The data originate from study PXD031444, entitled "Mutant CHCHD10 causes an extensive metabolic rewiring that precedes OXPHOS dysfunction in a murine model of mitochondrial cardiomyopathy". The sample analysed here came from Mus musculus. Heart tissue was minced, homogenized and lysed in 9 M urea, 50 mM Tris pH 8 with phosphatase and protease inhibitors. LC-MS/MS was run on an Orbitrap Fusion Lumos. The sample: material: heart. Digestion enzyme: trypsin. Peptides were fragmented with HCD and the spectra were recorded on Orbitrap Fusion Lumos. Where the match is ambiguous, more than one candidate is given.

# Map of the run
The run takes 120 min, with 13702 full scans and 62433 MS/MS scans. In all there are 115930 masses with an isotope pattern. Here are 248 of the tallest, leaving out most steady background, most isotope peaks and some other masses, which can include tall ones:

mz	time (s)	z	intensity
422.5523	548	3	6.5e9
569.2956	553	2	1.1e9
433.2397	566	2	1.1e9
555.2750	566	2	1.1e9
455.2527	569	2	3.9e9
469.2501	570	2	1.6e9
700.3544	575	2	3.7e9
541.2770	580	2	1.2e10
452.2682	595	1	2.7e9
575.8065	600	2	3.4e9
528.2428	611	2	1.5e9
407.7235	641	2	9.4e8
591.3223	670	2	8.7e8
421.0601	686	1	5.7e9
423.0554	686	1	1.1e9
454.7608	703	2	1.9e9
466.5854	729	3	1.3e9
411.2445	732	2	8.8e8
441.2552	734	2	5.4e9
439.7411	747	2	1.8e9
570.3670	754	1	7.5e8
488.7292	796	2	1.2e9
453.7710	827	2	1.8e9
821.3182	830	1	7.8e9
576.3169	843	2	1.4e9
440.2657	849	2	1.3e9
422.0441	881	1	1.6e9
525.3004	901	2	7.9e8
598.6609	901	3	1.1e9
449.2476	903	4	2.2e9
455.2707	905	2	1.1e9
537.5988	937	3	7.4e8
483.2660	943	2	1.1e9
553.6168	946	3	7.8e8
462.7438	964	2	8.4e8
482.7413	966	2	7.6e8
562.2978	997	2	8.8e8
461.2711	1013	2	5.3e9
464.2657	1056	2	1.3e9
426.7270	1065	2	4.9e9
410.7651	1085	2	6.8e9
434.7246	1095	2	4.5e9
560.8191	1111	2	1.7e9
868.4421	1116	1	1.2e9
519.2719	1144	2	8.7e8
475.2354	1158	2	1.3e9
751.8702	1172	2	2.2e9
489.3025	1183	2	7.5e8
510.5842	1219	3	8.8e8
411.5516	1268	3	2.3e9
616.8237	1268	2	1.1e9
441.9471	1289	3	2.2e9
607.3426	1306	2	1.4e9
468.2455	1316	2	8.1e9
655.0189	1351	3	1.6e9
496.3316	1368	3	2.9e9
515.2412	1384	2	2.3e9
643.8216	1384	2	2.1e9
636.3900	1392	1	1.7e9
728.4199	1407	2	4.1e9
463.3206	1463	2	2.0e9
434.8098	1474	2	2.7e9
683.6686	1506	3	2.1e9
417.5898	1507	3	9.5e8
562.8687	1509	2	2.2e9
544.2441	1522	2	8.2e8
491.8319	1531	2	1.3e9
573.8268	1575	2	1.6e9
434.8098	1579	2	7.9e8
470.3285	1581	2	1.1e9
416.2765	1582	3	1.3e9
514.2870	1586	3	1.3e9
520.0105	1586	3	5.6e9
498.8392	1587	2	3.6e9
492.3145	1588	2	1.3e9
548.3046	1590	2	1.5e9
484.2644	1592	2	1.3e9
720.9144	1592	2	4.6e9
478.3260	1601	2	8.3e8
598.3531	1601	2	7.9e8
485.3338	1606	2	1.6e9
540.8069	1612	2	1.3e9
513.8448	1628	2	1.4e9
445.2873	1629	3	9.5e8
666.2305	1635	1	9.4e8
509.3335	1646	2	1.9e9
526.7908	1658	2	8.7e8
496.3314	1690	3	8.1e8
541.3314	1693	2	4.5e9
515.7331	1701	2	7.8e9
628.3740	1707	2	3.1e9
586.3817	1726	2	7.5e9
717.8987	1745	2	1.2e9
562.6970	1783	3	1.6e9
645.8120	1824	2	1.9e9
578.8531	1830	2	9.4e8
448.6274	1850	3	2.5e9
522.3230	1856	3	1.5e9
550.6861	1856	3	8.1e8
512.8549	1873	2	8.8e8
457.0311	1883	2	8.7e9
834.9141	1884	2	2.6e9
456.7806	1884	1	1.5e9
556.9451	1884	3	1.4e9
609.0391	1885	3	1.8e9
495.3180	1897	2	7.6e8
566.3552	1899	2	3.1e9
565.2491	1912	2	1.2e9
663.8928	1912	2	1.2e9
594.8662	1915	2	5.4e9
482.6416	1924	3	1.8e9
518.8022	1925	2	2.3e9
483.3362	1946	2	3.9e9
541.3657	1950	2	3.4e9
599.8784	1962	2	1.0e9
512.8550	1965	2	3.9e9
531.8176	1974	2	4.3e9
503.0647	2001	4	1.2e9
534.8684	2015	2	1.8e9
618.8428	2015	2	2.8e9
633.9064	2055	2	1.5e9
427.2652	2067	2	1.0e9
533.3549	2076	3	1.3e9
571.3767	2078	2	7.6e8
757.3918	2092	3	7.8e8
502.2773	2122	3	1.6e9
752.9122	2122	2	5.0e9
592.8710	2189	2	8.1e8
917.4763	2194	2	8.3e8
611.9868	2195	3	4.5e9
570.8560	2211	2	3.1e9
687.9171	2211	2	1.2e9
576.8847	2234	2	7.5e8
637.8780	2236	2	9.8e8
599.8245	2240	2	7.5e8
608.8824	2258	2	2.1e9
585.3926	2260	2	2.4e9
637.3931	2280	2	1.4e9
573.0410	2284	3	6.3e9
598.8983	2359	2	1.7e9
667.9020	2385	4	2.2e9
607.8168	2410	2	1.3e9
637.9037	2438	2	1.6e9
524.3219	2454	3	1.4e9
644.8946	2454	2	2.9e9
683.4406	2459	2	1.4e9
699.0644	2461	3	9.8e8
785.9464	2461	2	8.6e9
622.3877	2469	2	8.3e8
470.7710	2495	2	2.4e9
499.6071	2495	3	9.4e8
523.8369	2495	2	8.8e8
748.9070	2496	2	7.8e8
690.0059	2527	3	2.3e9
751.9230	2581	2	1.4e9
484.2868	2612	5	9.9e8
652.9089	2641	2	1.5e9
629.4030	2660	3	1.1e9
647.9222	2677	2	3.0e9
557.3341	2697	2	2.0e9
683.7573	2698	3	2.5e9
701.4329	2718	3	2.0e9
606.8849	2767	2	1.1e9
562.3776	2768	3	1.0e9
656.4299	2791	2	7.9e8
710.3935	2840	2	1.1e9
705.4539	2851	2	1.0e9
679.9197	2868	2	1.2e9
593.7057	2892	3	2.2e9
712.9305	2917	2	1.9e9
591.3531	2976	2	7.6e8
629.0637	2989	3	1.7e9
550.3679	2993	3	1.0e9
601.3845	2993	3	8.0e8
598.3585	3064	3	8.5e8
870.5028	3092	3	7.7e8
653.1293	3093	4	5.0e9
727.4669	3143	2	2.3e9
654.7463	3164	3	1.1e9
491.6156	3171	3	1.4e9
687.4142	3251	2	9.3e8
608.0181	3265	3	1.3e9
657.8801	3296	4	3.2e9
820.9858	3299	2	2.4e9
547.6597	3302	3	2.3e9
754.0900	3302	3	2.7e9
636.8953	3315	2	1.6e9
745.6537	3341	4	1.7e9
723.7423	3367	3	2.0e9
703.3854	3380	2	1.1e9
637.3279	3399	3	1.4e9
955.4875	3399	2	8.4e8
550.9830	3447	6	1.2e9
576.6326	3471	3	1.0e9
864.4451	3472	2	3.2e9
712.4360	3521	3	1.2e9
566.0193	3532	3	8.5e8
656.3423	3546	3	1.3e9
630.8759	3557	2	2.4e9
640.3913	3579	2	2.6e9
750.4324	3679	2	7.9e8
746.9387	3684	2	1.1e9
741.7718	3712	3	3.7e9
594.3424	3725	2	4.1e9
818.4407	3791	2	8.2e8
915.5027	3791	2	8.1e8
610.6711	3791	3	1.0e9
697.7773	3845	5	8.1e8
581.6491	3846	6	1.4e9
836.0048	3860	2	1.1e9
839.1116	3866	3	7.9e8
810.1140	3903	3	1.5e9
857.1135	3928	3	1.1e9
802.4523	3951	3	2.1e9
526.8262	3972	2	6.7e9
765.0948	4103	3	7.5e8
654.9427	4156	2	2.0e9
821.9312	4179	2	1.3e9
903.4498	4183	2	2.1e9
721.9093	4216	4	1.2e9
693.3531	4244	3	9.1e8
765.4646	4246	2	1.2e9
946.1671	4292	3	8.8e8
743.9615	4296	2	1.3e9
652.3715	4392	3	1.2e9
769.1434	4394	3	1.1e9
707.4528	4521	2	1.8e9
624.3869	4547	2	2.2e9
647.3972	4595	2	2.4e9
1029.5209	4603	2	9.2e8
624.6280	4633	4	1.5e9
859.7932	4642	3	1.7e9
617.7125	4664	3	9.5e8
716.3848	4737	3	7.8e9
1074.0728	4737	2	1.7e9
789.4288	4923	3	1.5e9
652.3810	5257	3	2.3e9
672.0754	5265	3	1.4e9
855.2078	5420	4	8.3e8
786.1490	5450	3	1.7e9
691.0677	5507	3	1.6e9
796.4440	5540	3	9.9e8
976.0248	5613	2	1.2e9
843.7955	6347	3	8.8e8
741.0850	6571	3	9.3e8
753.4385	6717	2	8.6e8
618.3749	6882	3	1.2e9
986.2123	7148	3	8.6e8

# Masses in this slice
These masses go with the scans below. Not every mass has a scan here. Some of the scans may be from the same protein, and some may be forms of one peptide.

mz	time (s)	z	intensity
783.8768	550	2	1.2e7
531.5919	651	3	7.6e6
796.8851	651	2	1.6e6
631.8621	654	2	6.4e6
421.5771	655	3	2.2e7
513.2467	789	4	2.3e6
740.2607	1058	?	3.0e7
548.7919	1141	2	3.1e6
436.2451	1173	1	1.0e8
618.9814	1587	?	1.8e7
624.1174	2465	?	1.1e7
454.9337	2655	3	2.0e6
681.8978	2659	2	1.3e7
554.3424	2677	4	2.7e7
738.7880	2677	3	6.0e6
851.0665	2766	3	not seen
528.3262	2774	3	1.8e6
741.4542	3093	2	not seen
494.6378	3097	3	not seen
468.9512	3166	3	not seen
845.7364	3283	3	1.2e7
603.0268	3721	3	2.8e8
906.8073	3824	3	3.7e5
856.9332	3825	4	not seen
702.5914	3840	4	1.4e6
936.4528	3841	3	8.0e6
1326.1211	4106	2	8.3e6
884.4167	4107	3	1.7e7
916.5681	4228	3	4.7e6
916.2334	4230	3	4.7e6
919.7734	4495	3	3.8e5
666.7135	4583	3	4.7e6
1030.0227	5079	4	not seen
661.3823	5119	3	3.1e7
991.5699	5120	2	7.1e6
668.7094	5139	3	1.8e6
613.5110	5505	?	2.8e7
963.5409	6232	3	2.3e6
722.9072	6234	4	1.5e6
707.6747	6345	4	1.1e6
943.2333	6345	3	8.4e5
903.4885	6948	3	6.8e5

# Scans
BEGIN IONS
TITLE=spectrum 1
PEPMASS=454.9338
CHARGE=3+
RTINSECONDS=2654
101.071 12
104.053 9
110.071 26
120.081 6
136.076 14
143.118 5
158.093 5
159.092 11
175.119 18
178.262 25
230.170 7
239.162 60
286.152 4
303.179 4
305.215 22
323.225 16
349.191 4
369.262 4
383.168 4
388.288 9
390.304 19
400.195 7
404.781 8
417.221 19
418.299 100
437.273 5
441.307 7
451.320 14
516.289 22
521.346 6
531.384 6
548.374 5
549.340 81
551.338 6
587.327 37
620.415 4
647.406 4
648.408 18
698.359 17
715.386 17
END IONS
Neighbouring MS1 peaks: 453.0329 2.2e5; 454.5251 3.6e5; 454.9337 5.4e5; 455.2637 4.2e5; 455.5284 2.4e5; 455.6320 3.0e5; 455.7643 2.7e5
Sequences that fit:
#1 [+304.2071]-LMVQAVNQR (99%)
Protein: Palladin (Palld, Q9ET54)
Matched peaks: 101.071 [imm(Q)]; 104.053 [imm(M)]; 158.093 [y1-NH3]; 175.119 [y1]; 286.152 [y2-NH3]; 303.179 [y2]; 305.215 [tag ion]; 390.304 [a1]; 400.195 [y3-NH3]; 417.221 [y3]; 418.299 [b1]; 516.289 [y4]; 521.346 [a2]; 549.340 [b2]; 587.327 [y5]; 620.415 [a3]; 648.408 [b3]; 698.359 [y6-NH3]; 715.386 [y6]

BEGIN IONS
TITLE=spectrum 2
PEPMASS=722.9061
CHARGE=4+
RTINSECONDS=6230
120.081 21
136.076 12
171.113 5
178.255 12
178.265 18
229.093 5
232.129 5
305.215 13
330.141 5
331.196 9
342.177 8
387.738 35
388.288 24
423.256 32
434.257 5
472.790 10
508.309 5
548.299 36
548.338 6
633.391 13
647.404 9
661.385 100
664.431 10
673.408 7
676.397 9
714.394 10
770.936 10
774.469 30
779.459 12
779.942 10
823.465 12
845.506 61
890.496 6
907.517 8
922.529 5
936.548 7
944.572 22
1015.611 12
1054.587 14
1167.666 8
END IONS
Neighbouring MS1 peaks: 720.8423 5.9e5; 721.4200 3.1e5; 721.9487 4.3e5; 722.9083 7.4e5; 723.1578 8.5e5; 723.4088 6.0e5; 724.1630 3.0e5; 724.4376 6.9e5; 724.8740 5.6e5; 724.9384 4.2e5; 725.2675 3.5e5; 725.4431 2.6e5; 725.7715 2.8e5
Sequences that fit:
#1 [+304.2071]-ENIIAVATTNNLYIFQDK[+304.2071]VN (99%)
Protein: Serine/threonine-protein phosphatase 2A 55 kDa regulatory subunit B alpha isoform (Ppp2r2a, Q6P1F6)
Matched peaks: 120.081 [imm(F)]; 136.076 [imm(Y)]; 171.113 [internal AV]; 229.093 [internal NN]; 232.129 [y2]; 305.215 [tag ion]; 330.141 [internal TNN]; 342.177 [internal NNL]; 434.257 [b1]; 548.299 [b2]; 548.338 [internal DK[+304.2071]]; 633.391 [a3]; 647.404 [y3-NH3]; 661.385 [b3]; 664.431 [y3]; 676.397 [internal QDK[+304.2071]]; 774.469 [b4]; 779.459 [y4]; 823.465 [internal FQDK[+304.2071]]; 845.506 [b5]; 890.496 [y5-NH3]; 907.517 [y5]; 944.572 [b6]; 1015.611 [b7]; 1054.587 [y6]; 1167.666 [y7]

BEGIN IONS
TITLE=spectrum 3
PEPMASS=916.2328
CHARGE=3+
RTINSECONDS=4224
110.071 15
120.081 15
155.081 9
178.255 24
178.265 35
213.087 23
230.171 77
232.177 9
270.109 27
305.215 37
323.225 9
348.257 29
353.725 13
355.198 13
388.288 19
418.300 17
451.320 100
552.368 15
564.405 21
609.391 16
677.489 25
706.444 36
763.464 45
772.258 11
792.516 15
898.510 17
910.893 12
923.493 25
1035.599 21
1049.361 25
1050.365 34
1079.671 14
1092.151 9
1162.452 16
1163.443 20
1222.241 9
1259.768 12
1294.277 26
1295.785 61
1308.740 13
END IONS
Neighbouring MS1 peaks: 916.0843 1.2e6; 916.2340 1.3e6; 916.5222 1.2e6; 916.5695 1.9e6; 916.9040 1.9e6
Sequences that fit:
#1 [+304.2071]-LNK[+304.2071]DNDTLK[+304.2071]DLLK[+304.2071] (99%)
Protein: Golgi reassembly-stacking protein 2 (Gorasp2, Q99JX3)
Matched peaks: 305.215 [tag ion]; 418.300 [b1]; 451.320 [y1]; 564.405 [y2]; 677.489 [y3]; 792.516 [y4]; 1035.599 [b10++]; 1079.671 [b4]; 1092.151 [b11++]; 1308.740 [b6]

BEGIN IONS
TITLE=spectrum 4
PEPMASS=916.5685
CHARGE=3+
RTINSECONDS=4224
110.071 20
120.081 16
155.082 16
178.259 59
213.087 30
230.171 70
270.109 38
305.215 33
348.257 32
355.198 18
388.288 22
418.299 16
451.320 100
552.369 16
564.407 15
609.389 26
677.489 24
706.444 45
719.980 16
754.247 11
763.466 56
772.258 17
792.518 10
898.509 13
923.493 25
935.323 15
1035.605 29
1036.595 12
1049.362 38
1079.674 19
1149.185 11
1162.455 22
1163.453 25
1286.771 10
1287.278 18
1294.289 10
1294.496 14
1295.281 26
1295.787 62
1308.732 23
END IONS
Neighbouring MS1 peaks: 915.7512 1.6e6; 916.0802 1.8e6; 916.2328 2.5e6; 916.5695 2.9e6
Sequences that fit:
#1 [+304.2071]-LNK[+304.2071]DNDTLK[+304.2071]DLLK[+304.2071] via the M+1 peak (99%)
Protein: Golgi reassembly-stacking protein 2 (Gorasp2, Q99JX3)
Matched peaks: 305.215 [tag ion]; 418.299 [b1]; 451.320 [y1]; 564.407 [y2]; 677.489 [y3]; 719.980 [y7++]; 792.518 [y4]; 1035.605 [b10++]; 1079.674 [b4]; 1308.732 [b6]

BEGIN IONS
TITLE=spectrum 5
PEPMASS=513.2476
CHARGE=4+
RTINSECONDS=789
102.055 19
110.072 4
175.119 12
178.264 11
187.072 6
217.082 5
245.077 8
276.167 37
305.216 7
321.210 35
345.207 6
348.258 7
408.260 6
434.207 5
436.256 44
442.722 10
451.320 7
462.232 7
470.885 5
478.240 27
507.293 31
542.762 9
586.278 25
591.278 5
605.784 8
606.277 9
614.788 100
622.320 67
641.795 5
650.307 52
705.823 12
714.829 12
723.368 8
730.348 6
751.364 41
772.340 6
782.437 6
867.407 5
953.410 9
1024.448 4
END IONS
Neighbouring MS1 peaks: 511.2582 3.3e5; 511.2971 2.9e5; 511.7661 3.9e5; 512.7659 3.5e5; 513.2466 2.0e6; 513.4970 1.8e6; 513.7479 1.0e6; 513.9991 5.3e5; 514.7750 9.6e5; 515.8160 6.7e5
Sequences that fit:
#1 [+304.2071]-MADEAGSEAHREGETR (99%)
Protein: Fibrinogen alpha chain (Fga, E9PV24)
Matched peaks: 102.055 [imm(E)]; 110.072 [imm(H)]; 175.119 [y1]; 187.072 [internal AD]; 217.082 [internal SE]; 245.077 [internal DE]; 276.167 [y2]; 305.216 [tag ion]; 408.260 [a1]; 434.207 [y7-NH3++]; 436.256 [b1]; 442.722 [y7++]; 462.232 [y4]; 478.240 [y8++]; 507.293 [b2]; 542.762 [y9++]; 586.278 [y10++]; 591.278 [y5]; 605.784 [y11-H2O++]; 606.277 [y11-NH3++]; 614.788 [y11++]; 622.320 [b3]; 641.795 [y12-NH3++]; 650.307 [y12++]; 705.823 [y13-H2O++]; 714.829 [y13++]; 723.368 [a4]; 730.348 [b11++]; 751.364 [b4]; 772.340 [y14++]; 867.407 [y7-NH3]

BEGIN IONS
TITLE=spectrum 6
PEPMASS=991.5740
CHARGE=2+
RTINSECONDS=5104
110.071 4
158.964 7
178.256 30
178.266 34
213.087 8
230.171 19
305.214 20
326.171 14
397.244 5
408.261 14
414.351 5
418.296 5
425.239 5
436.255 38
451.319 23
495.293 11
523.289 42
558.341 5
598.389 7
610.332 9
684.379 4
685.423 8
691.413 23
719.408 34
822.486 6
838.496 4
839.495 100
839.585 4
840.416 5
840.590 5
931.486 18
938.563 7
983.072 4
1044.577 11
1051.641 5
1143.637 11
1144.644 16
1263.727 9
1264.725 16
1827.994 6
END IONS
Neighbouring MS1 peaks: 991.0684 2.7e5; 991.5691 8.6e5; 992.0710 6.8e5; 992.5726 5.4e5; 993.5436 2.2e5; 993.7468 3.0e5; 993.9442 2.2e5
Sequences that fit:
#1 [+304.2071]-MSPVPDLVPGSFK[+304.2071] (99%)
Protein: Fibrinogen alpha chain (Fga, E9PV24)
Matched peaks: 213.087 [internal PD]; 305.214 [tag ion]; 326.171 [internal PDL]; 408.261 [a1]; 425.239 [internal VPDL]; 436.255 [b1]; 451.319 [y1]; 495.293 [a2]; 523.289 [b2]; 598.389 [y2]; 685.423 [y3]; 691.413 [a4]; 719.408 [b4]; 839.495 [y5]; 931.486 [b6]; 938.563 [y6]; 1044.577 [b7]; 1051.641 [y7]; 1143.637 [b8]; 1263.727 [y9]

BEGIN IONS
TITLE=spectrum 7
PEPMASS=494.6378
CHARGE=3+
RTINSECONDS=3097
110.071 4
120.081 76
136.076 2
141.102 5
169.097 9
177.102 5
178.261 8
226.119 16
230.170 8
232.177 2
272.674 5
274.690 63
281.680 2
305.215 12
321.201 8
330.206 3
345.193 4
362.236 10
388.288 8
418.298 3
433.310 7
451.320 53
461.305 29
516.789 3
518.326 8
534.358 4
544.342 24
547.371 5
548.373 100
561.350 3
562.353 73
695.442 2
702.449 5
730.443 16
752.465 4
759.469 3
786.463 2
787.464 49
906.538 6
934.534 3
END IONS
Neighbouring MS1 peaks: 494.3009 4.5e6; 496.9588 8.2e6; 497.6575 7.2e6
Sequences that fit:
#1 [+304.2071]-GVTPAGFPK[+304.2071] (99%)
Protein: Palladin (Palld, Q9ET54)
Matched peaks: 120.081 [imm(F)]; 141.102 [internal PA-CO]; 169.097 [internal PA]; 226.119 [internal PAG]; 274.690 [y2++]; 305.215 [tag ion]; 362.236 [b1]; 433.310 [a2]; 451.320 [y1]; 461.305 [b2]; 534.358 [a3]; 544.342 [b3-H2O]; 548.373 [y2]; 562.353 [b3]; 695.442 [y3]; 702.449 [a5]; 730.443 [b5]; 752.465 [y4]; 759.469 [a6]; 787.464 [b6]; 906.538 [a7]; 934.534 [b7]

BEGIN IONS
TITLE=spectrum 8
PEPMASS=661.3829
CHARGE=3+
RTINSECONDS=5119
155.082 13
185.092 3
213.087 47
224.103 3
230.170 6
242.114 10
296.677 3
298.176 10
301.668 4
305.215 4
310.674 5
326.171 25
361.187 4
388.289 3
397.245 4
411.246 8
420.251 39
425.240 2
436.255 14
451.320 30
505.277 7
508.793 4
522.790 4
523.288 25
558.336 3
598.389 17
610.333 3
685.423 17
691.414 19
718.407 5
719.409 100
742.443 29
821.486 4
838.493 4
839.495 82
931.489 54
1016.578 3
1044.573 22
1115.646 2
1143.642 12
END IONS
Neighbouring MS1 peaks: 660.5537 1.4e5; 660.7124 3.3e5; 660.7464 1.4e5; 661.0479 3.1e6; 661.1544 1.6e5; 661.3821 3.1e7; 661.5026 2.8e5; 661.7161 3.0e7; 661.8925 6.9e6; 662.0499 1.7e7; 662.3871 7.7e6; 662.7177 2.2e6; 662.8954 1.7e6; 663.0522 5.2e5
Same neutral mass as scan 6, at another charge and at about the same time. Recurring here: that scan's b4, b6, b7, b8, y1, y2, y3 and y5.
Sequences that fit:
#1 [+304.2071]-MSPVPDLVPGSFK[+304.2071] (99%)
Protein: Fibrinogen alpha chain (Fga, E9PV24)
Matched peaks: 155.082 [internal PG]; 185.092 [internal SP]; 213.087 [internal PD]; 224.103 [internal PGS-H2O]; 242.114 [internal PGS]; 305.215 [tag ion]; 326.171 [internal PDL]; 411.246 [y5-H2O++]; 420.251 [y5++]; 425.240 [internal VPDL]; 436.255 [b1]; 451.320 [y1]; 505.277 [b2-H2O]; 523.288 [b2]; 598.389 [y2]; 685.423 [y3]; 691.414 [a4]; 719.409 [b4]; 742.443 [y4]; 821.486 [y5-H2O]; 839.495 [y5]; 931.489 [b6]; 1016.578 [a7]; 1044.573 [b7]; 1115.646 [a8]; 1143.642 [b8]

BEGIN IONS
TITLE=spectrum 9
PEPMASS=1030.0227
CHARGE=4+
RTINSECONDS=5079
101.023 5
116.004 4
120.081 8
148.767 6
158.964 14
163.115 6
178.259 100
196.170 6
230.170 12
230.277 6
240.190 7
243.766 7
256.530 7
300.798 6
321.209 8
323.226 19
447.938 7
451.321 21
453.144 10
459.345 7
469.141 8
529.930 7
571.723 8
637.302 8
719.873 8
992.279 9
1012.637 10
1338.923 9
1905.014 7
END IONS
Sequences that fit: no confident match

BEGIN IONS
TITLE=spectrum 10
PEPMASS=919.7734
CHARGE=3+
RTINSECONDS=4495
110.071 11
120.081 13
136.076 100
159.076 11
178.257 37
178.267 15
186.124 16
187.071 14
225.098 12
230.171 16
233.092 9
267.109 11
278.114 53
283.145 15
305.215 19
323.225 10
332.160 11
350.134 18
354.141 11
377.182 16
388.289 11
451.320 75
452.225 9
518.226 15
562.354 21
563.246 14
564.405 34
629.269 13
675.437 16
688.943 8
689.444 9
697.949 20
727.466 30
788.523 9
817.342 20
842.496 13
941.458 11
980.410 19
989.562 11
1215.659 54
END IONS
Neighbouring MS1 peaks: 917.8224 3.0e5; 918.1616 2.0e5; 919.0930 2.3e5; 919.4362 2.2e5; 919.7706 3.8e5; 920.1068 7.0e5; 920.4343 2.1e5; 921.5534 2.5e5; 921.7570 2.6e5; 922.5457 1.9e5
Sequences that fit:
#1 GEYNVYSTFQSHEPEFDYLK[+304.2071] (90%)
Protein: Serine/threonine-protein phosphatase 2A 55 kDa regulatory subunit B alpha isoform (Ppp2r2a, Q6P1F6) (or a close relative)
Matched peaks: 110.071 [imm(H)]; 120.081 [imm(F)]; 136.076 [imm(Y)]; 159.076 [a2]; 187.071 [b2]; 225.098 [internal SH]; 267.109 [internal HE]; 278.114 [internal YN]; 305.215 [tag ion]; 350.134 [b3]; 354.141 [internal SHE]; 377.182 [internal YNV]; 451.320 [y1]; 563.246 [b5]; 564.405 [y2]; 727.466 [y3]; 842.496 [y4]; 989.562 [y5]; 1215.659 [y7]

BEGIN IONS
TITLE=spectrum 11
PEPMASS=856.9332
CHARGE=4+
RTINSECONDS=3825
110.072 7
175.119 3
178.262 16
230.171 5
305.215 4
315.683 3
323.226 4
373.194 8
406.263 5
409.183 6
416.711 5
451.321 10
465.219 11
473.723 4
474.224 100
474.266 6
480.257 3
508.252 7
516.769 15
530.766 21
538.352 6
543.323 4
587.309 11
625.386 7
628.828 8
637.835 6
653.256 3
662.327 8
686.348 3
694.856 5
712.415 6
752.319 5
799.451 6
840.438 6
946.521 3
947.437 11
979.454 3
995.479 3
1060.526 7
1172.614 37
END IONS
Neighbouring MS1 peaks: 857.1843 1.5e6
Sequences that fit:
#1 [+304.2071]-THSDSDILTNIEDPSSHVPEFSSSSK[+304.2071] (99%)
Protein: Fibrinogen alpha chain (Fga, E9PV24)
Matched peaks: 110.072 [imm(H)]; 305.215 [tag ion]; 315.683 [b3++]; 373.194 [b4++]; 406.263 [b1]; 409.183 [internal PSSH]; 416.711 [b5++]; 451.321 [y1]; 465.219 [b6-H2O++]; 474.224 [b6++]; 508.252 [internal PSSHV]; 530.766 [b7++]; 538.352 [y2]; 543.323 [b2]; 587.309 [b8++]; 625.386 [y3]; 628.828 [b9-H2O++]; 637.835 [b9++]; 686.348 [b10-NH3++]; 694.856 [b10++]; 712.415 [y4]; 799.451 [y5]; 840.438 [y13++]; 946.521 [y6]; 947.437 [b6]; 1060.526 [b7]; 1172.614 [y8]

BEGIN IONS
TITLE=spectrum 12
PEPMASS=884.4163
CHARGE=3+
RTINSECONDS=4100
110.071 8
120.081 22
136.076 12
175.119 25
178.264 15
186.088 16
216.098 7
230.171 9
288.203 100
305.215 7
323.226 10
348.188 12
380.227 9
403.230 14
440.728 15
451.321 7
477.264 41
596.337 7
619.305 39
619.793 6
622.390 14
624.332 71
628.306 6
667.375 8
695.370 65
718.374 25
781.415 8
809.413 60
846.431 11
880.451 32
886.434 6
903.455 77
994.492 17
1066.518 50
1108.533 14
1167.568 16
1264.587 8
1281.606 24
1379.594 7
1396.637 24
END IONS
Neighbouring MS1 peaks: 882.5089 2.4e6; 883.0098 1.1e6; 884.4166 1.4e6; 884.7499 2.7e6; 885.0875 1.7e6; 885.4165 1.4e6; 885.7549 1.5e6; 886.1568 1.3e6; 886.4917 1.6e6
Sequences that fit:
#1 [+304.2071]-GDFANANNFDNTYGQVSEDLR (99%)
Protein: Fibrinogen alpha chain (Fga, E9PV24)
Matched peaks: 120.081 [imm(F)]; 136.076 [imm(Y)]; 175.119 [y1]; 186.088 [internal AN]; 216.098 [internal NT]; 288.203 [y2]; 305.215 [tag ion]; 403.230 [y3]; 477.264 [b2]; 596.337 [a3]; 619.305 [y5]; 624.332 [b3]; 667.375 [a4]; 695.370 [b4]; 718.374 [y6]; 781.415 [a5]; 809.413 [b5]; 846.431 [y7]; 880.451 [b6]; 886.434 [y8-NH3]; 903.455 [y8]; 994.492 [b7]; 1066.518 [y9]; 1108.533 [b8]; 1167.568 [y10]; 1264.587 [y11-NH3]; 1281.606 [y11]; 1396.637 [y12]

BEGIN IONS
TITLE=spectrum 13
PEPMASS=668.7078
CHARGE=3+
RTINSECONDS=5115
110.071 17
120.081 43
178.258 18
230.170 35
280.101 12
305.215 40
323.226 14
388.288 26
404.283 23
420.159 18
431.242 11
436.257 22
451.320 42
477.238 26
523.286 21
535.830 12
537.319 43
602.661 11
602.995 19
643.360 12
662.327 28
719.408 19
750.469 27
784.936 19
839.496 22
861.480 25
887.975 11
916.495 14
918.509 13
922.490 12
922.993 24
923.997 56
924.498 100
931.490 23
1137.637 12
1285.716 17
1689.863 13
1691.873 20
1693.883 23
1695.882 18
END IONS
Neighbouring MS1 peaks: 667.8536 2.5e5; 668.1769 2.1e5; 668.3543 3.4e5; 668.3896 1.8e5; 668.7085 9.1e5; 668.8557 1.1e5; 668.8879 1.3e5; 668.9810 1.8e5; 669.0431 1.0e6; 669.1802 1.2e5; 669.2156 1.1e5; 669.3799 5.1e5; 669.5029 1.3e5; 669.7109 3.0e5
Sequences that fit: unassigned

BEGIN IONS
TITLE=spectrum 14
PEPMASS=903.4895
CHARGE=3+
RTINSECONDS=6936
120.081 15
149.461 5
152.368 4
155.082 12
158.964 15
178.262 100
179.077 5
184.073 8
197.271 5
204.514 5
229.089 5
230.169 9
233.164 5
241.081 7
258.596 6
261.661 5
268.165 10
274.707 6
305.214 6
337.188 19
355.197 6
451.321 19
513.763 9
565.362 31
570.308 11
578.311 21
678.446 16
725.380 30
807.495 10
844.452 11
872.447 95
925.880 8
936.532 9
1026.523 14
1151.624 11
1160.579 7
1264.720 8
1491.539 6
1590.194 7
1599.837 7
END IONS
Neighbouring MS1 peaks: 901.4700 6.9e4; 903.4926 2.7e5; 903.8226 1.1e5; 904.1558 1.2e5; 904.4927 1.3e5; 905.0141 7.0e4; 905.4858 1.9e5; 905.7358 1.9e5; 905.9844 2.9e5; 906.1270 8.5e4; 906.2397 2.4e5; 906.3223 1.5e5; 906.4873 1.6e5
Sequences that fit:
#1 [+304.2071]-SADFFPGLSAFLSQEEINK[+304.2071] (99%)
Protein: Palladin (Palld, Q9ET54)
Matched peaks: 120.081 [imm(F)]; 155.082 [internal PG]; 268.165 [internal PGL]; 305.214 [tag ion]; 355.197 [internal PGLS]; 451.321 [y1]; 565.362 [y2]; 578.311 [b3]; 678.446 [y3]; 725.380 [b4]; 807.495 [y4]; 844.452 [a5]; 872.447 [b5]; 936.532 [y5]; 1026.523 [b7]; 1151.624 [y7]

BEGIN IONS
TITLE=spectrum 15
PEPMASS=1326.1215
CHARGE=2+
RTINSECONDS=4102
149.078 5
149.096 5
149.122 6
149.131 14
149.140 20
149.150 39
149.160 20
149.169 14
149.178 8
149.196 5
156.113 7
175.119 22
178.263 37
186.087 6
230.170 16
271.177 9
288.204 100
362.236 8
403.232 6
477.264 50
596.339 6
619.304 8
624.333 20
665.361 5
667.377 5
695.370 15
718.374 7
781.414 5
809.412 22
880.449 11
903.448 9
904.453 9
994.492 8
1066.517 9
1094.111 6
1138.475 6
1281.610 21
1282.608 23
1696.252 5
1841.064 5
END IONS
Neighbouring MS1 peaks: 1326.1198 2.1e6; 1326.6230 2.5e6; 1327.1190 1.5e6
The same neutral mass as scan 12, in a different charge state and at about the same time. The peaks in common include that scan's y1, y2, y3, y5, y6, y8, y9 and y11.
Sequences that fit:
#1 [+304.2071]-GDFANANNFDNTYGQVSEDLR (99%)
Protein: Fibrinogen alpha chain (Fga, E9PV24)
Matched peaks: 175.119 [y1]; 186.087 [internal AN]; 271.177 [y2-NH3]; 288.204 [y2]; 362.236 [b1]; 403.232 [y3]; 477.264 [b2]; 596.339 [a3]; 619.304 [y5]; 624.333 [b3]; 667.377 [a4]; 695.370 [b4]; 718.374 [y6]; 781.414 [a5]; 809.412 [b5]; 880.449 [b6]; 903.448 [y8]; 904.453 [y8 isotope]; 994.492 [b7]; 1066.517 [y9]; 1281.610 [y11]; 1282.608 [y11 isotope]

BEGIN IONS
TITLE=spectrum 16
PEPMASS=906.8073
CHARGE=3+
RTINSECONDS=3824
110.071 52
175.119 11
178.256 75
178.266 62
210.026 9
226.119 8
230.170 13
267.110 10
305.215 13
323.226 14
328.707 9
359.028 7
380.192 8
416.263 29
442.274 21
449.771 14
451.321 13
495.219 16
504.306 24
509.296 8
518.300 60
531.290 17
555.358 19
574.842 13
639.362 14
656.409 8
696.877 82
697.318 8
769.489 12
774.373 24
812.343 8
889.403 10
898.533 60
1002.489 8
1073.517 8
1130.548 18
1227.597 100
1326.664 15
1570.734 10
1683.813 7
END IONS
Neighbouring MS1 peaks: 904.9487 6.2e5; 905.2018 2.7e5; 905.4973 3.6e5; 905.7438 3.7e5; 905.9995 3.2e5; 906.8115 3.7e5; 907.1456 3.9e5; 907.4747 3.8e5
Sequences that fit:
#1 [+304.2071]-HITLEHLEDVPGALDQDDLQR (99%)
Protein: Ankyrin 2, brain (Ank2, S4R2Q9)
Matched peaks: 110.071 [imm(H)]; 175.119 [y1]; 226.119 [internal PGA]; 267.110 [internal EH]; 305.215 [tag ion]; 328.707 [b3++]; 380.192 [internal LEH]; 416.263 [y3]; 442.274 [b1]; 449.771 [b5++]; 495.219 [internal HLED]; 509.296 [b6-H2O++]; 518.300 [b6++]; 531.290 [y4]; 555.358 [b2]; 574.842 [b7++]; 639.362 [b8++]; 656.409 [b3]; 696.877 [b9++]; 769.489 [b4]; 774.373 [y6]; 889.403 [y7]; 898.533 [b5]; 1002.489 [y8]; 1073.517 [y9]; 1130.548 [y10]; 1227.597 [y11]; 1326.664 [y12]; 1570.734 [y14]; 1683.813 [y15]

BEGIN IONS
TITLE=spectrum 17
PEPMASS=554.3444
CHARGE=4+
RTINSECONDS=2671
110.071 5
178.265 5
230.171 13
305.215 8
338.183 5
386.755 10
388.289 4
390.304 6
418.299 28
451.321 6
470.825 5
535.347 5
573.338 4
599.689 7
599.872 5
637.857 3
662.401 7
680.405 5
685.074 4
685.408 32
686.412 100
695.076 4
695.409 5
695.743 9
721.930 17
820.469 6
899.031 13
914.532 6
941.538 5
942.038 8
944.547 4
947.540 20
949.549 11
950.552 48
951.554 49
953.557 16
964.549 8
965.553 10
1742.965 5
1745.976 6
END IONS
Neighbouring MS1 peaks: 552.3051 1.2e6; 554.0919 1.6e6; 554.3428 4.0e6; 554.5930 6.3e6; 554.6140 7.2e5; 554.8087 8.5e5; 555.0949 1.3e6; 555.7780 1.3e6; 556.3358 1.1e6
Sequences that fit:
#1 [+304.2071]-IPTRPFEEGK[+304.2071]K[+304.2071] (99%)
Protein: Golgi reassembly-stacking protein 2 (Gorasp2, Q99JX3)
Matched peaks: 305.215 [tag ion]; 386.755 [b4++]; 390.304 [a1]; 418.299 [b1]; 451.321 [y1]; 470.825 [y3++]; 535.347 [y4++]; 573.338 [b7++]; 599.689 [y10+++]; 599.872 [y5++]; 637.857 [b8++]; 721.930 [y7++]; 899.031 [y10++]

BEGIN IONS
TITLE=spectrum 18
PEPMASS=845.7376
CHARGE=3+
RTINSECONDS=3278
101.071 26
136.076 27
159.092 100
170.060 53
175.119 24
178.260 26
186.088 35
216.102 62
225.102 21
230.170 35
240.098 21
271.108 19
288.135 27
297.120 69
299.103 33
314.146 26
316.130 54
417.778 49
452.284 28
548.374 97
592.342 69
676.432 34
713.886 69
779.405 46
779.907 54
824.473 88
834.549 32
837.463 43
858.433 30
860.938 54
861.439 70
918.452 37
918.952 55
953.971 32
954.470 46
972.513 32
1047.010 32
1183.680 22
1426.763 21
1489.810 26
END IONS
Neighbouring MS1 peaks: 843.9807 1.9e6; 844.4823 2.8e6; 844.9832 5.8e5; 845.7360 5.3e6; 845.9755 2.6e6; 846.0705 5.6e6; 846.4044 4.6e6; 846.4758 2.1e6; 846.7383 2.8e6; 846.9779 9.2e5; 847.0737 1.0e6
Sequences that fit:
#1 WEQGQADYMGADSFDNIK[+304.2071]R (99%)
Protein: Glycogenin-1 (Gyg1, Q9R062)
Matched peaks: 101.071 [imm(Q)]; 136.076 [imm(Y)]; 159.092 [imm(W)]; 175.119 [y1]; 288.135 [a2]; 314.146 [internal QGQ]; 316.130 [b2]; 417.778 [y4++]; 592.342 [y7++]; 713.886 [y10++]; 779.405 [y11++]; 779.907 [y11++ isotope]; 834.549 [y4]; 860.938 [y12++]; 861.439 [y12++ isotope]; 918.452 [y13++]; 918.952 [y13++ isotope]; 953.971 [y14++]; 954.470 [y14++ isotope]; 1183.680 [y7]; 1426.763 [y10]

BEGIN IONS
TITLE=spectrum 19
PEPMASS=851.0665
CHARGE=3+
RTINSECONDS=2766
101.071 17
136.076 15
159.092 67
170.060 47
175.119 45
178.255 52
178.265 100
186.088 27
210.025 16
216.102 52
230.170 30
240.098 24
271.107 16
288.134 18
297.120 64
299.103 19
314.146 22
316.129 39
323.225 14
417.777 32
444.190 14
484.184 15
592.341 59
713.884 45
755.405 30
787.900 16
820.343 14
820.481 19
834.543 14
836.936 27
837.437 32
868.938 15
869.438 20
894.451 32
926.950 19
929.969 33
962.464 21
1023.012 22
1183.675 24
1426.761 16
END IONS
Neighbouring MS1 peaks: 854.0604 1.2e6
Compared with scan 18, the neutral mass is about 15.99 Da heavier. The peaks in common include scan 18's b2, y1, y4, y4++, y7, y7++, y10 and y10++. Moved by the same mass, divided by the ion's charge: scan 18's y12++ to 868.938.
Sequences that fit:
#1 WEQGQADYM[+15.9949]GADSFDNIK[+304.2071]R (90%)
Protein: Glycogenin-1 (Gyg1, Q9R062)
Matched peaks: 101.071 [imm(Q)]; 136.076 [imm(Y)]; 159.092 [imm(W)]; 175.119 [y1]; 288.134 [a2]; 314.146 [internal QGQ]; 316.129 [b2]; 417.777 [y4++]; 444.190 [b3]; 484.184 [b4-NH3]; 592.341 [y7++]; 713.884 [y10++]; 834.543 [y4]; 836.936 [y12-CH4SO++]; 837.437 [y12-CH4SO++ isotope]; 868.938 [y12++]; 869.438 [y12++ isotope]; 1183.675 [y7]; 1426.761 [y10]

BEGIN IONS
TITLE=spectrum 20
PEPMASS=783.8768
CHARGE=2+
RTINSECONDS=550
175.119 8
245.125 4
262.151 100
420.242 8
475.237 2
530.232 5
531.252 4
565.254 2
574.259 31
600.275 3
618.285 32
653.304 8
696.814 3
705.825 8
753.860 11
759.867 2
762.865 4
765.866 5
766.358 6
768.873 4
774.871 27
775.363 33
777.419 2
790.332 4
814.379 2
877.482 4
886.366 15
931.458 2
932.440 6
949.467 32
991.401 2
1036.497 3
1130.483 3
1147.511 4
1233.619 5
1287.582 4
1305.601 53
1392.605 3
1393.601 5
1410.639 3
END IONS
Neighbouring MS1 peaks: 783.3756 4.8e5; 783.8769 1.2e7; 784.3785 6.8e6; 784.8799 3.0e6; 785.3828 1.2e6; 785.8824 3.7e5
Sequences that fit:
#1 [+304.2071]-DGGSRGDSPGDSR (99%)
Protein: Fibrinogen alpha chain (Fga, E9PV24)
Matched peaks: 175.119 [y1]; 245.125 [y2-NH3]; 262.151 [y2]; 420.242 [b1]; 475.237 [b7++]; 531.252 [y5]; 565.254 [y12-H2O++]; 574.259 [y12++]; 600.275 [y6-H2O]; 618.285 [y6]; 653.304 [b11++]; 696.814 [b12++]; 774.871 [precursor-H2O++]; 775.363 [precursor-NH3++]; 777.419 [b5]; 790.332 [y8]; 931.458 [b7-H2O]; 932.440 [b7-NH3]; 949.467 [b7]; 1036.497 [b8]; 1130.483 [y12-NH3]; 1147.511 [y12]; 1287.582 [b11-H2O]; 1305.601 [b11]

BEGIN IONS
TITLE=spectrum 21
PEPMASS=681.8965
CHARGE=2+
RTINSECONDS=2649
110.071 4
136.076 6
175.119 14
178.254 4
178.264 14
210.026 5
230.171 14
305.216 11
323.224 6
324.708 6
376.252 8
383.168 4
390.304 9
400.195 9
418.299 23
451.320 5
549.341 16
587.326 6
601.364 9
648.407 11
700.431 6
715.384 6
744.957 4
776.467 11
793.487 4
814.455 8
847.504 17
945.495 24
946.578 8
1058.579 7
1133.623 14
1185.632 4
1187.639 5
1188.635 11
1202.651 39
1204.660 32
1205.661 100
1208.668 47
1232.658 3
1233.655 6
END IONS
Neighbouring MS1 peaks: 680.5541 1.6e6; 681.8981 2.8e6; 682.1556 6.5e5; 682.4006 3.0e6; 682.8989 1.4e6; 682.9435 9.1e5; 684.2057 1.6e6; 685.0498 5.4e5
Same neutral mass as scan 1, at another charge and at about the same time. Recurring here: that scan's b1, b2, b3, y1, y5 and y6.
Sequences that fit:
#1 [+304.2071]-LMVQAVNQR (99%)
Protein: Palladin (Palld, Q9ET54)
Matched peaks: 175.119 [y1]; 305.216 [tag ion]; 390.304 [a1]; 400.195 [y3-NH3]; 418.299 [b1]; 549.341 [b2]; 587.326 [y5]; 648.407 [b3]; 715.384 [y6]; 776.467 [b4]; 814.455 [y7]; 847.504 [b5]; 945.495 [y8]; 946.578 [b6]

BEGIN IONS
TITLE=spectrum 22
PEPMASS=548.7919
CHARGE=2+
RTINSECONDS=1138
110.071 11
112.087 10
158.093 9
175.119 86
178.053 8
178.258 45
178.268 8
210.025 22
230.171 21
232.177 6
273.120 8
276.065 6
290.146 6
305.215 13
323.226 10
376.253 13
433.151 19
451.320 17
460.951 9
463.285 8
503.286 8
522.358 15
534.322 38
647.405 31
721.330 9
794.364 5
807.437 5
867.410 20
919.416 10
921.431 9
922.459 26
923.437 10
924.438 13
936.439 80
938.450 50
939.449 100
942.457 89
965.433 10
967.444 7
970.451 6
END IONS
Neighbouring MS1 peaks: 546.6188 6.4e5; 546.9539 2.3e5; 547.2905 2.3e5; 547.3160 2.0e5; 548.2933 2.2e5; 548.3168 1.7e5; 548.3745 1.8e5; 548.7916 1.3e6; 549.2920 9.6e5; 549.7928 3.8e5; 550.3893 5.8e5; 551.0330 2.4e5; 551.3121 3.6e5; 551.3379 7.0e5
Sequences that fit:
#1 [+304.2071]-ASALC[+57.0215]DR (99%)
Protein: Serine/threonine-protein phosphatase 2A 55 kDa regulatory subunit B alpha isoform (Ppp2r2a, Q6P1F6) (or a close relative)
Matched peaks: 112.087 [imm(R-NH3)]; 158.093 [y1-NH3]; 175.119 [y1]; 273.120 [y2-NH3]; 290.146 [y2]; 305.215 [tag ion]; 376.253 [b1]; 433.151 [y3-NH3]; 463.285 [b2]; 534.322 [b3]; 647.405 [b4]; 721.330 [y6]; 807.437 [b5]; 922.459 [b6]

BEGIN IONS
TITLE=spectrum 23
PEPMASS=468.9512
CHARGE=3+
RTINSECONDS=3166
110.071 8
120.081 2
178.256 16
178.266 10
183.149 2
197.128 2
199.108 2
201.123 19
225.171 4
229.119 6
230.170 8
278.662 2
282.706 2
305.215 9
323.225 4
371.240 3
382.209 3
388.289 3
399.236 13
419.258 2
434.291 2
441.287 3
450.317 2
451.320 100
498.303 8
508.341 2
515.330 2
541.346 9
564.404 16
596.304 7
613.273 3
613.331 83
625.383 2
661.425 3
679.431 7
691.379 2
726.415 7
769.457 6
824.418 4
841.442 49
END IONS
Sequences that fit:
#1 RLEVDIDIK[+304.2071] (99%)
Protein: Fibrinogen alpha chain (Fga, E9PV24)
Matched peaks: 201.123 [internal EV-CO]; 229.119 [internal EV]; 282.706 [y2++]; 305.215 [tag ion]; 371.240 [a3]; 382.209 [b3-NH3]; 399.236 [b3]; 434.291 [y1-NH3]; 451.320 [y1]; 498.303 [b4]; 564.404 [y2]; 596.304 [b5-NH3]; 613.331 [b5]; 661.425 [y3-H2O]; 679.431 [y3]; 726.415 [b6]; 824.418 [b7-NH3]; 841.442 [b7]

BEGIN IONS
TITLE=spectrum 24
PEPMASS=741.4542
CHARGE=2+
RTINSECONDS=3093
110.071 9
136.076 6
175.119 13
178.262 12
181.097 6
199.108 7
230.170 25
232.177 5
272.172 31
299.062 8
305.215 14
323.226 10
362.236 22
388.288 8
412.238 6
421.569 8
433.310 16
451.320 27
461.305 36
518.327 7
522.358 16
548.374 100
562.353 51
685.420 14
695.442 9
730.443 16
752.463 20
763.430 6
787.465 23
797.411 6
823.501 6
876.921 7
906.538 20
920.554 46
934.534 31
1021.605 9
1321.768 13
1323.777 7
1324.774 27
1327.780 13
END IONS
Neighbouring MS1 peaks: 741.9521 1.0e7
Same neutral mass as scan 7, at another charge and at about the same time. The peaks in common include scan 7's b3, b5, b6, b7, y1, y2, y3 and y4.
Sequences that fit:
#1 [+304.2071]-GVTPAGFPK[+304.2071] (99%)
Protein: Palladin (Palld, Q9ET54)
Matched peaks: 181.097 [internal TP-H2O]; 199.108 [internal TP]; 305.215 [tag ion]; 362.236 [b1]; 433.310 [a2]; 451.320 [y1]; 461.305 [b2]; 548.374 [y2]; 562.353 [b3]; 695.442 [y3]; 730.443 [b5]; 752.463 [y4]; 787.465 [b6]; 823.501 [y5]; 906.538 [a7]; 920.554 [y6]; 934.534 [b7]; 1021.605 [y7]

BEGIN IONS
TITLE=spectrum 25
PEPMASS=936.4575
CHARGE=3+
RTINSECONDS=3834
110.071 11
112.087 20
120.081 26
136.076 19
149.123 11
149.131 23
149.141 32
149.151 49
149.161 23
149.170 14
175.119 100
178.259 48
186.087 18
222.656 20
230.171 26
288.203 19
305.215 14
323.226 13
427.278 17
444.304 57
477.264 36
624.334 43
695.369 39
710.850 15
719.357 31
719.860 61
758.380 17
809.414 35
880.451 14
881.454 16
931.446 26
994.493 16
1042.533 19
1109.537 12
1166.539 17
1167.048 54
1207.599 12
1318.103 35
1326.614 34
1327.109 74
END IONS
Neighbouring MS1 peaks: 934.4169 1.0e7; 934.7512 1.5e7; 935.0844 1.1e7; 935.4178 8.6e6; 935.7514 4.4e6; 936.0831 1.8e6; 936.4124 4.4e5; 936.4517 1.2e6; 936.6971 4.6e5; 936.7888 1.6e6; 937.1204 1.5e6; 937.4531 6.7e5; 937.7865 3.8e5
Compared with scan 15, the neutral mass is about 156.12 Da heavier. Recurring here: scan 15's b2, b3, b4, b5, b6, b7 and y1.
Sequences that fit:
#1 [+304.2071]-GDFANANNFDNTYGQVSEDLRR (90%)
Protein: Fibrinogen alpha chain (Fga, E9PV24)
Matched peaks: 112.087 [imm(R-NH3)]; 120.081 [imm(F)]; 136.076 [imm(Y)]; 175.119 [y1]; 186.087 [internal AN]; 222.656 [y3++]; 305.215 [tag ion]; 427.278 [y3-NH3]; 444.304 [y3]; 477.264 [b2]; 624.334 [b3]; 695.369 [b4]; 710.850 [y12-NH3++]; 719.357 [y12++]; 758.380 [y6-NH3]; 809.414 [b5]; 880.451 [b6]; 994.493 [b7]; 1042.533 [y9-NH3]

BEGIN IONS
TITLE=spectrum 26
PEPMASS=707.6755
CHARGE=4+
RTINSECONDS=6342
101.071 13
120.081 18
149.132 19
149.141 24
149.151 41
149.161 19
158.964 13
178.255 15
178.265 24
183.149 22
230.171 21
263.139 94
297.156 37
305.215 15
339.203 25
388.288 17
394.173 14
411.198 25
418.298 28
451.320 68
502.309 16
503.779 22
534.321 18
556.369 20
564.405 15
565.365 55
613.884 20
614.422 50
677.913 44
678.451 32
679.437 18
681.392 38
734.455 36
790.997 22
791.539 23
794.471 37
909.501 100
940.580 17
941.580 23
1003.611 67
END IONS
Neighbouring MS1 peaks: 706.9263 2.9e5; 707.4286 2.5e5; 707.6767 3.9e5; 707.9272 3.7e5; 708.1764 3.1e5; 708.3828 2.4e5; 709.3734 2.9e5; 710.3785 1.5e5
Sequences that fit:
#1 [+304.2071]-QTFIDPLQLLQDK[+304.2071]DLK[+304.2071] (99%)
Protein: Endophilin-A3 (Sh3gl3, Q62421)
Matched peaks: 101.071 [imm(Q)]; 120.081 [imm(F)]; 305.215 [tag ion]; 339.203 [internal PLQ]; 451.320 [y1]; 534.321 [b2]; 556.369 [y4++]; 564.405 [y2]; 613.884 [y5++]; 677.913 [y6++]; 679.437 [y3]; 681.392 [b3]; 734.455 [y7++]; 790.997 [y8++]; 794.471 [b4]; 909.501 [b5]

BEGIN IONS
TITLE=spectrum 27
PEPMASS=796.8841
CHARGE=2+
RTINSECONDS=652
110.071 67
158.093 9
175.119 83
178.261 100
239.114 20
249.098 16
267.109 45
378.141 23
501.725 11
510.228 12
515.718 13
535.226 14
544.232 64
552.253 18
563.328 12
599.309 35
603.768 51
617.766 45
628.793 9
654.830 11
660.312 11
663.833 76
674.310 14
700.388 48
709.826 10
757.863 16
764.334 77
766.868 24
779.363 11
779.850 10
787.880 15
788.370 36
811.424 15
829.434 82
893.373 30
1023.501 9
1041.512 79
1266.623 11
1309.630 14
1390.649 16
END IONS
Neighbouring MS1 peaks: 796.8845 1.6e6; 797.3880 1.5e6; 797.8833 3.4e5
Sequences that fit:
#1 HEERPDEHGFIAR (99%)
Protein: Heat shock protein beta-6 (Hspb6, Q5EBG6)
Matched peaks: 110.071 [imm(H)]; 158.093 [y1-NH3]; 175.119 [y1]; 239.114 [a2]; 249.098 [b2-H2O]; 267.109 [b2]; 378.141 [b3-H2O]; 515.718 [b8++]; 535.226 [b4-NH3]; 544.232 [b9++]; 552.253 [b4]; 563.328 [y5]; 599.309 [y10++]; 617.766 [b10++]; 654.830 [y11-H2O++]; 663.833 [y11++]; 674.310 [b11++]; 700.388 [y6]; 709.826 [b12++]; 764.334 [b6]; 787.880 [precursor-H2O++]; 788.370 [precursor-NH3++]; 811.424 [y7-H2O]; 829.434 [y7]; 893.373 [b7]; 1023.501 [y9-H2O]; 1041.512 [y9]; 1309.630 [y11-NH3]

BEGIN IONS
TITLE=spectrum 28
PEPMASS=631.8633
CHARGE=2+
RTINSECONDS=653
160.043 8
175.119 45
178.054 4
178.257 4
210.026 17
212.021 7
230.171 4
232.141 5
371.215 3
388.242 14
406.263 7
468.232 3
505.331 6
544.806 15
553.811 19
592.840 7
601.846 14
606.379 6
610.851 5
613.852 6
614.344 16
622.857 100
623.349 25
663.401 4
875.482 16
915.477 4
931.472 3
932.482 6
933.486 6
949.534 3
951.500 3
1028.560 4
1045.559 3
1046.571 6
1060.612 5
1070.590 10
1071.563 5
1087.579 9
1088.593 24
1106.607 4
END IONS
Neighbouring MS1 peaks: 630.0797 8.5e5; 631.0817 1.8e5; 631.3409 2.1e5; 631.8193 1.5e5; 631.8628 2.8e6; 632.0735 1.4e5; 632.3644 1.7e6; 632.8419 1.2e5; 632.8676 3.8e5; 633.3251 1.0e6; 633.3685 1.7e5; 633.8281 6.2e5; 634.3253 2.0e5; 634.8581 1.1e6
Sequences that fit:
#1 [+304.2071]-TVTGPDGRR (99%)
Protein: Fibrinogen alpha chain (Fga, E9PV24)
Matched peaks: 175.119 [y1]; 371.215 [y3-NH3]; 388.242 [y3]; 406.263 [b1]; 505.331 [b2]; 544.806 [b8++]; 606.379 [b3]; 622.857 [precursor-H2O++]; 623.349 [precursor-NH3++]; 663.401 [b4]; 875.482 [b6]; 1070.590 [b8-H2O]

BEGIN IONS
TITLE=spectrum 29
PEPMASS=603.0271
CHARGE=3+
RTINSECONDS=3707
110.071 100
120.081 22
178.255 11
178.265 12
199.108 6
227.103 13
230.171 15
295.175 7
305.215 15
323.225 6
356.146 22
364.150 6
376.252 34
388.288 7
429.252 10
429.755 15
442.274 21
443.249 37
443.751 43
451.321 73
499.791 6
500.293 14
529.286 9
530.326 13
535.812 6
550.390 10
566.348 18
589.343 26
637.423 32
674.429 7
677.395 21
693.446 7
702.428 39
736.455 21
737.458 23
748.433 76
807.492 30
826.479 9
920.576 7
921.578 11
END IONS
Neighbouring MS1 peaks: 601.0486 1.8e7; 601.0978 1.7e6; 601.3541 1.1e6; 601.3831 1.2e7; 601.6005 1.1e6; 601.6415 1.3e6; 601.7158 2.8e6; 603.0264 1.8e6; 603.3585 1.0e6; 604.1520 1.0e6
Sequences that fit:
#1 [+304.2071]-HFLPEEISVK[+304.2071] (99%)
Protein: Heat shock protein beta-6 (Hspb6, Q5EBG6)
Matched peaks: 110.071 [imm(H)]; 120.081 [imm(F)]; 199.108 [internal PE-CO]; 227.103 [internal PE]; 295.175 [b2++]; 305.215 [tag ion]; 356.146 [internal PEE]; 442.274 [b1]; 451.321 [y1]; 529.286 [b6++]; 550.390 [y2]; 589.343 [b2]; 637.423 [y3]; 674.429 [a3]; 702.428 [b3]
Probable co-eluting peptide: [+304.2071]-APGFAHLAGLDK[+304.2071] [z=3] - 530.326 [b3]; 566.348 [y2]; 677.395 [b4]; 736.455 [y4]; 748.433 [b5]; 807.492 [y5]; 920.576 [y6]

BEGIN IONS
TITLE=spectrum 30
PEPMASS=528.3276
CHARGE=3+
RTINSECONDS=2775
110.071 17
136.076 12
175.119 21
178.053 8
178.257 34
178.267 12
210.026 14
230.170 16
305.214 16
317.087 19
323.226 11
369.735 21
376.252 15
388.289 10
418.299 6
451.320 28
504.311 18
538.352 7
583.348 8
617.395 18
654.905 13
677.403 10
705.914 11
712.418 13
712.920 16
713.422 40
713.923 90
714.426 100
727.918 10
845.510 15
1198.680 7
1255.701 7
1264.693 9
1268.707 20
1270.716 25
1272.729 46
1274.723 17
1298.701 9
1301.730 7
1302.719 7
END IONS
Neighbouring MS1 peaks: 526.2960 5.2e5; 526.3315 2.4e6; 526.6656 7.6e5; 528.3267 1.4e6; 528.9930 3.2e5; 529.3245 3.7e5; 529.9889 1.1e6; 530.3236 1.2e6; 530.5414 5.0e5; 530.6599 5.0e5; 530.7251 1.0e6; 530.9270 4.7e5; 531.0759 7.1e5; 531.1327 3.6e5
Sequences that fit:
#1 [+304.2071]-AQLIDMK[+304.2071]R (90%)
Protein: Fibrinogen alpha chain (Fga, E9PV24)
Matched peaks: 175.119 [y1]; 305.214 [tag ion]; 369.735 [y3++]; 376.252 [b1]; 504.311 [b2]; 617.395 [b3]; 845.510 [b5]

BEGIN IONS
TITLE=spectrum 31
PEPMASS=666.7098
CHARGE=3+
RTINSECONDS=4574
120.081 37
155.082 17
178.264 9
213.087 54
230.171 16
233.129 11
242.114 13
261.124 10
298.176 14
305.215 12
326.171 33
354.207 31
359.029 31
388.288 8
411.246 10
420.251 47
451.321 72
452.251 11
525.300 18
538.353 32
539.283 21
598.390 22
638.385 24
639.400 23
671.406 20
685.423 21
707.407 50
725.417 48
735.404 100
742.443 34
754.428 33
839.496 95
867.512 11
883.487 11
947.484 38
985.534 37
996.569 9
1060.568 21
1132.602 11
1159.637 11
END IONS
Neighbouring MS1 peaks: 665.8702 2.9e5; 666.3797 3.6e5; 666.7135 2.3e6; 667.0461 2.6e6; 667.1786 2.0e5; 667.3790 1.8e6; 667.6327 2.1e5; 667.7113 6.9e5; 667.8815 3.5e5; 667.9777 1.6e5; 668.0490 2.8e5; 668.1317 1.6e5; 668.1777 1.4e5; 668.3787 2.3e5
Against scan 6, the neutral mass is about 15.97 Da heavier. Recurring here: that scan's y1, y2, y3 and y5. Shifted by that mass: that scan's b7 to 1060.568, b8 to 1159.637.
Sequences that fit:
#1 [+304.2071]-M[+15.9949]SPVPDLVPGSFK[+304.2071] (90%)
Protein: Fibrinogen alpha chain (Fga, E9PV24)
Matched peaks: 120.081 [imm(F)]; 155.082 [internal PG]; 213.087 [internal PD]; 242.114 [internal PGS]; 305.215 [tag ion]; 326.171 [internal PDL]; 411.246 [y5-H2O++]; 420.251 [y5++]; 451.321 [y1]; 452.251 [b1]; 539.283 [b2]; 598.390 [y2]; 671.406 [b4-CH4SO]; 685.423 [y3]; 707.407 [a4]; 725.417 [y4-NH3]; 735.404 [b4]; 742.443 [y4]; 839.496 [y5]; 883.487 [b6-CH4SO]; 947.484 [b6]; 996.569 [b7-CH4SO]; 1060.568 [b7]; 1159.637 [b8]

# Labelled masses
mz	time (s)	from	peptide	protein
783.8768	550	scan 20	[+304.2071]-DGGSRGDSPGDSR	Fga
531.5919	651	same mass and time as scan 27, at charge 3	HEERPDEHGFIAR	Hspb6
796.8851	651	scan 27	HEERPDEHGFIAR	Hspb6
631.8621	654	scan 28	[+304.2071]-TVTGPDGRR	Fga
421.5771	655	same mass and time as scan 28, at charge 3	[+304.2071]-TVTGPDGRR	Fga
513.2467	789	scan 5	[+304.2071]-MADEAGSEAHREGETR	Fga
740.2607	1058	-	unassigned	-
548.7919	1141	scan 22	[+304.2071]-ASALC[+57.0215]DR	Ppp2r2a (or a close relative)
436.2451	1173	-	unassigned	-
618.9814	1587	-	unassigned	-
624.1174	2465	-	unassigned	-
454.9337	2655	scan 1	[+304.2071]-LMVQAVNQR	Palld
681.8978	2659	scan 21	[+304.2071]-LMVQAVNQR	Palld
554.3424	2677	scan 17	[+304.2071]-IPTRPFEEGK[+304.2071]K[+304.2071]	Gorasp2
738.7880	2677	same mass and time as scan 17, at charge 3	[+304.2071]-IPTRPFEEGK[+304.2071]K[+304.2071]	Gorasp2
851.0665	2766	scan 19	WEQGQADYM[+15.9949]GADSFDNIK[+304.2071]R	Gyg1
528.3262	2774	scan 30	[+304.2071]-AQLIDMK[+304.2071]R	Fga
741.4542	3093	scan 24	[+304.2071]-GVTPAGFPK[+304.2071]	Palld
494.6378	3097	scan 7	[+304.2071]-GVTPAGFPK[+304.2071]	Palld
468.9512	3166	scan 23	RLEVDIDIK[+304.2071]	Fga
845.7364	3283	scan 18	WEQGQADYMGADSFDNIK[+304.2071]R	Gyg1
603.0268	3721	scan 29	[+304.2071]-HFLPEEISVK[+304.2071]	Hspb6
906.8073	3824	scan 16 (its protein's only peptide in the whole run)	[+304.2071]-HITLEHLEDVPGALDQDDLQR	Ank2 (rests on one peptide)
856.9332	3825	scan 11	[+304.2071]-THSDSDILTNIEDPSSHVPEFSSSSK[+304.2071]	Fga
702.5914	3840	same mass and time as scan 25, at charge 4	[+304.2071]-GDFANANNFDNTYGQVSEDLRR	Fga
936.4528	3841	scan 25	[+304.2071]-GDFANANNFDNTYGQVSEDLRR	Fga
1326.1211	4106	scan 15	[+304.2071]-GDFANANNFDNTYGQVSEDLR	Fga
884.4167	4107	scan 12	[+304.2071]-GDFANANNFDNTYGQVSEDLR	Fga
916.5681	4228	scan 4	[+304.2071]-LNK[+304.2071]DNDTLK[+304.2071]DLLK[+304.2071] via the M+1 peak	Gorasp2
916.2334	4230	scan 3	[+304.2071]-LNK[+304.2071]DNDTLK[+304.2071]DLLK[+304.2071]	Gorasp2
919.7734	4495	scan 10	GEYNVYSTFQSHEPEFDYLK[+304.2071]	Ppp2r2a (or a close relative)
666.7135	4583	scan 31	[+304.2071]-M[+15.9949]SPVPDLVPGSFK[+304.2071]	Fga
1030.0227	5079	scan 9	unassigned	-
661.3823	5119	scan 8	[+304.2071]-MSPVPDLVPGSFK[+304.2071]	Fga
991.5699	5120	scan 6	[+304.2071]-MSPVPDLVPGSFK[+304.2071]	Fga
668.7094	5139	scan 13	unassigned	-
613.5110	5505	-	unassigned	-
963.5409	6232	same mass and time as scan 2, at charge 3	[+304.2071]-ENIIAVATTNNLYIFQDK[+304.2071]VN	Ppp2r2a
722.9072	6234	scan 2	[+304.2071]-ENIIAVATTNNLYIFQDK[+304.2071]VN	Ppp2r2a
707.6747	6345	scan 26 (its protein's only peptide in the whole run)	[+304.2071]-QTFIDPLQLLQDK[+304.2071]DLK[+304.2071]	Sh3gl3 (rests on one peptide)
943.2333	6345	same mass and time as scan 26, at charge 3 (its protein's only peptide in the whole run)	[+304.2071]-QTFIDPLQLLQDK[+304.2071]DLK[+304.2071]	Sh3gl3 (rests on one peptide)
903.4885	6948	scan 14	[+304.2071]-SADFFPGLSAFLSQEEINK[+304.2071]	Palld

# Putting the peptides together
- Scans 1, 7, 14, 21 and 24: 3 peptides of Palladin (Palld, Q9ET54). These scans cover residues 23-41, 883-891 and 1115-1123 of its 1408 residues.
- Scans 2, 10 and 22: 3 peptides of Serine/threonine-protein phosphatase 2A 55 kDa regulatory subunit B alpha isoform (Ppp2r2a, Q6P1F6). These scans cover residues 69-88, 258-264 and 428-447 of its 447 residues. 2 of the peptides could also come from a close relative.
- Scans 3, 4 and 17: 2 peptides of Golgi reassembly-stacking protein 2 (Gorasp2, Q99JX3). These scans cover residues 48-60 and 202-212 of its 451 residues.
- Scans 5, 6, 8, 11, 12, 15, 20, 23, 25, 28, 30 and 31: 9 peptides of Fibrinogen alpha chain (Fga, E9PV24). These scans cover residues 116-137, 162-177, 227-239, 268-280, 415-423, 486-511 and 525-540 of its 789 residues.
- Scans 27 and 29: 2 peptides of Heat shock protein beta-6 (Hspb6, Q5EBG6). These scans cover residues 82-91 and 103-115 of its 162 residues.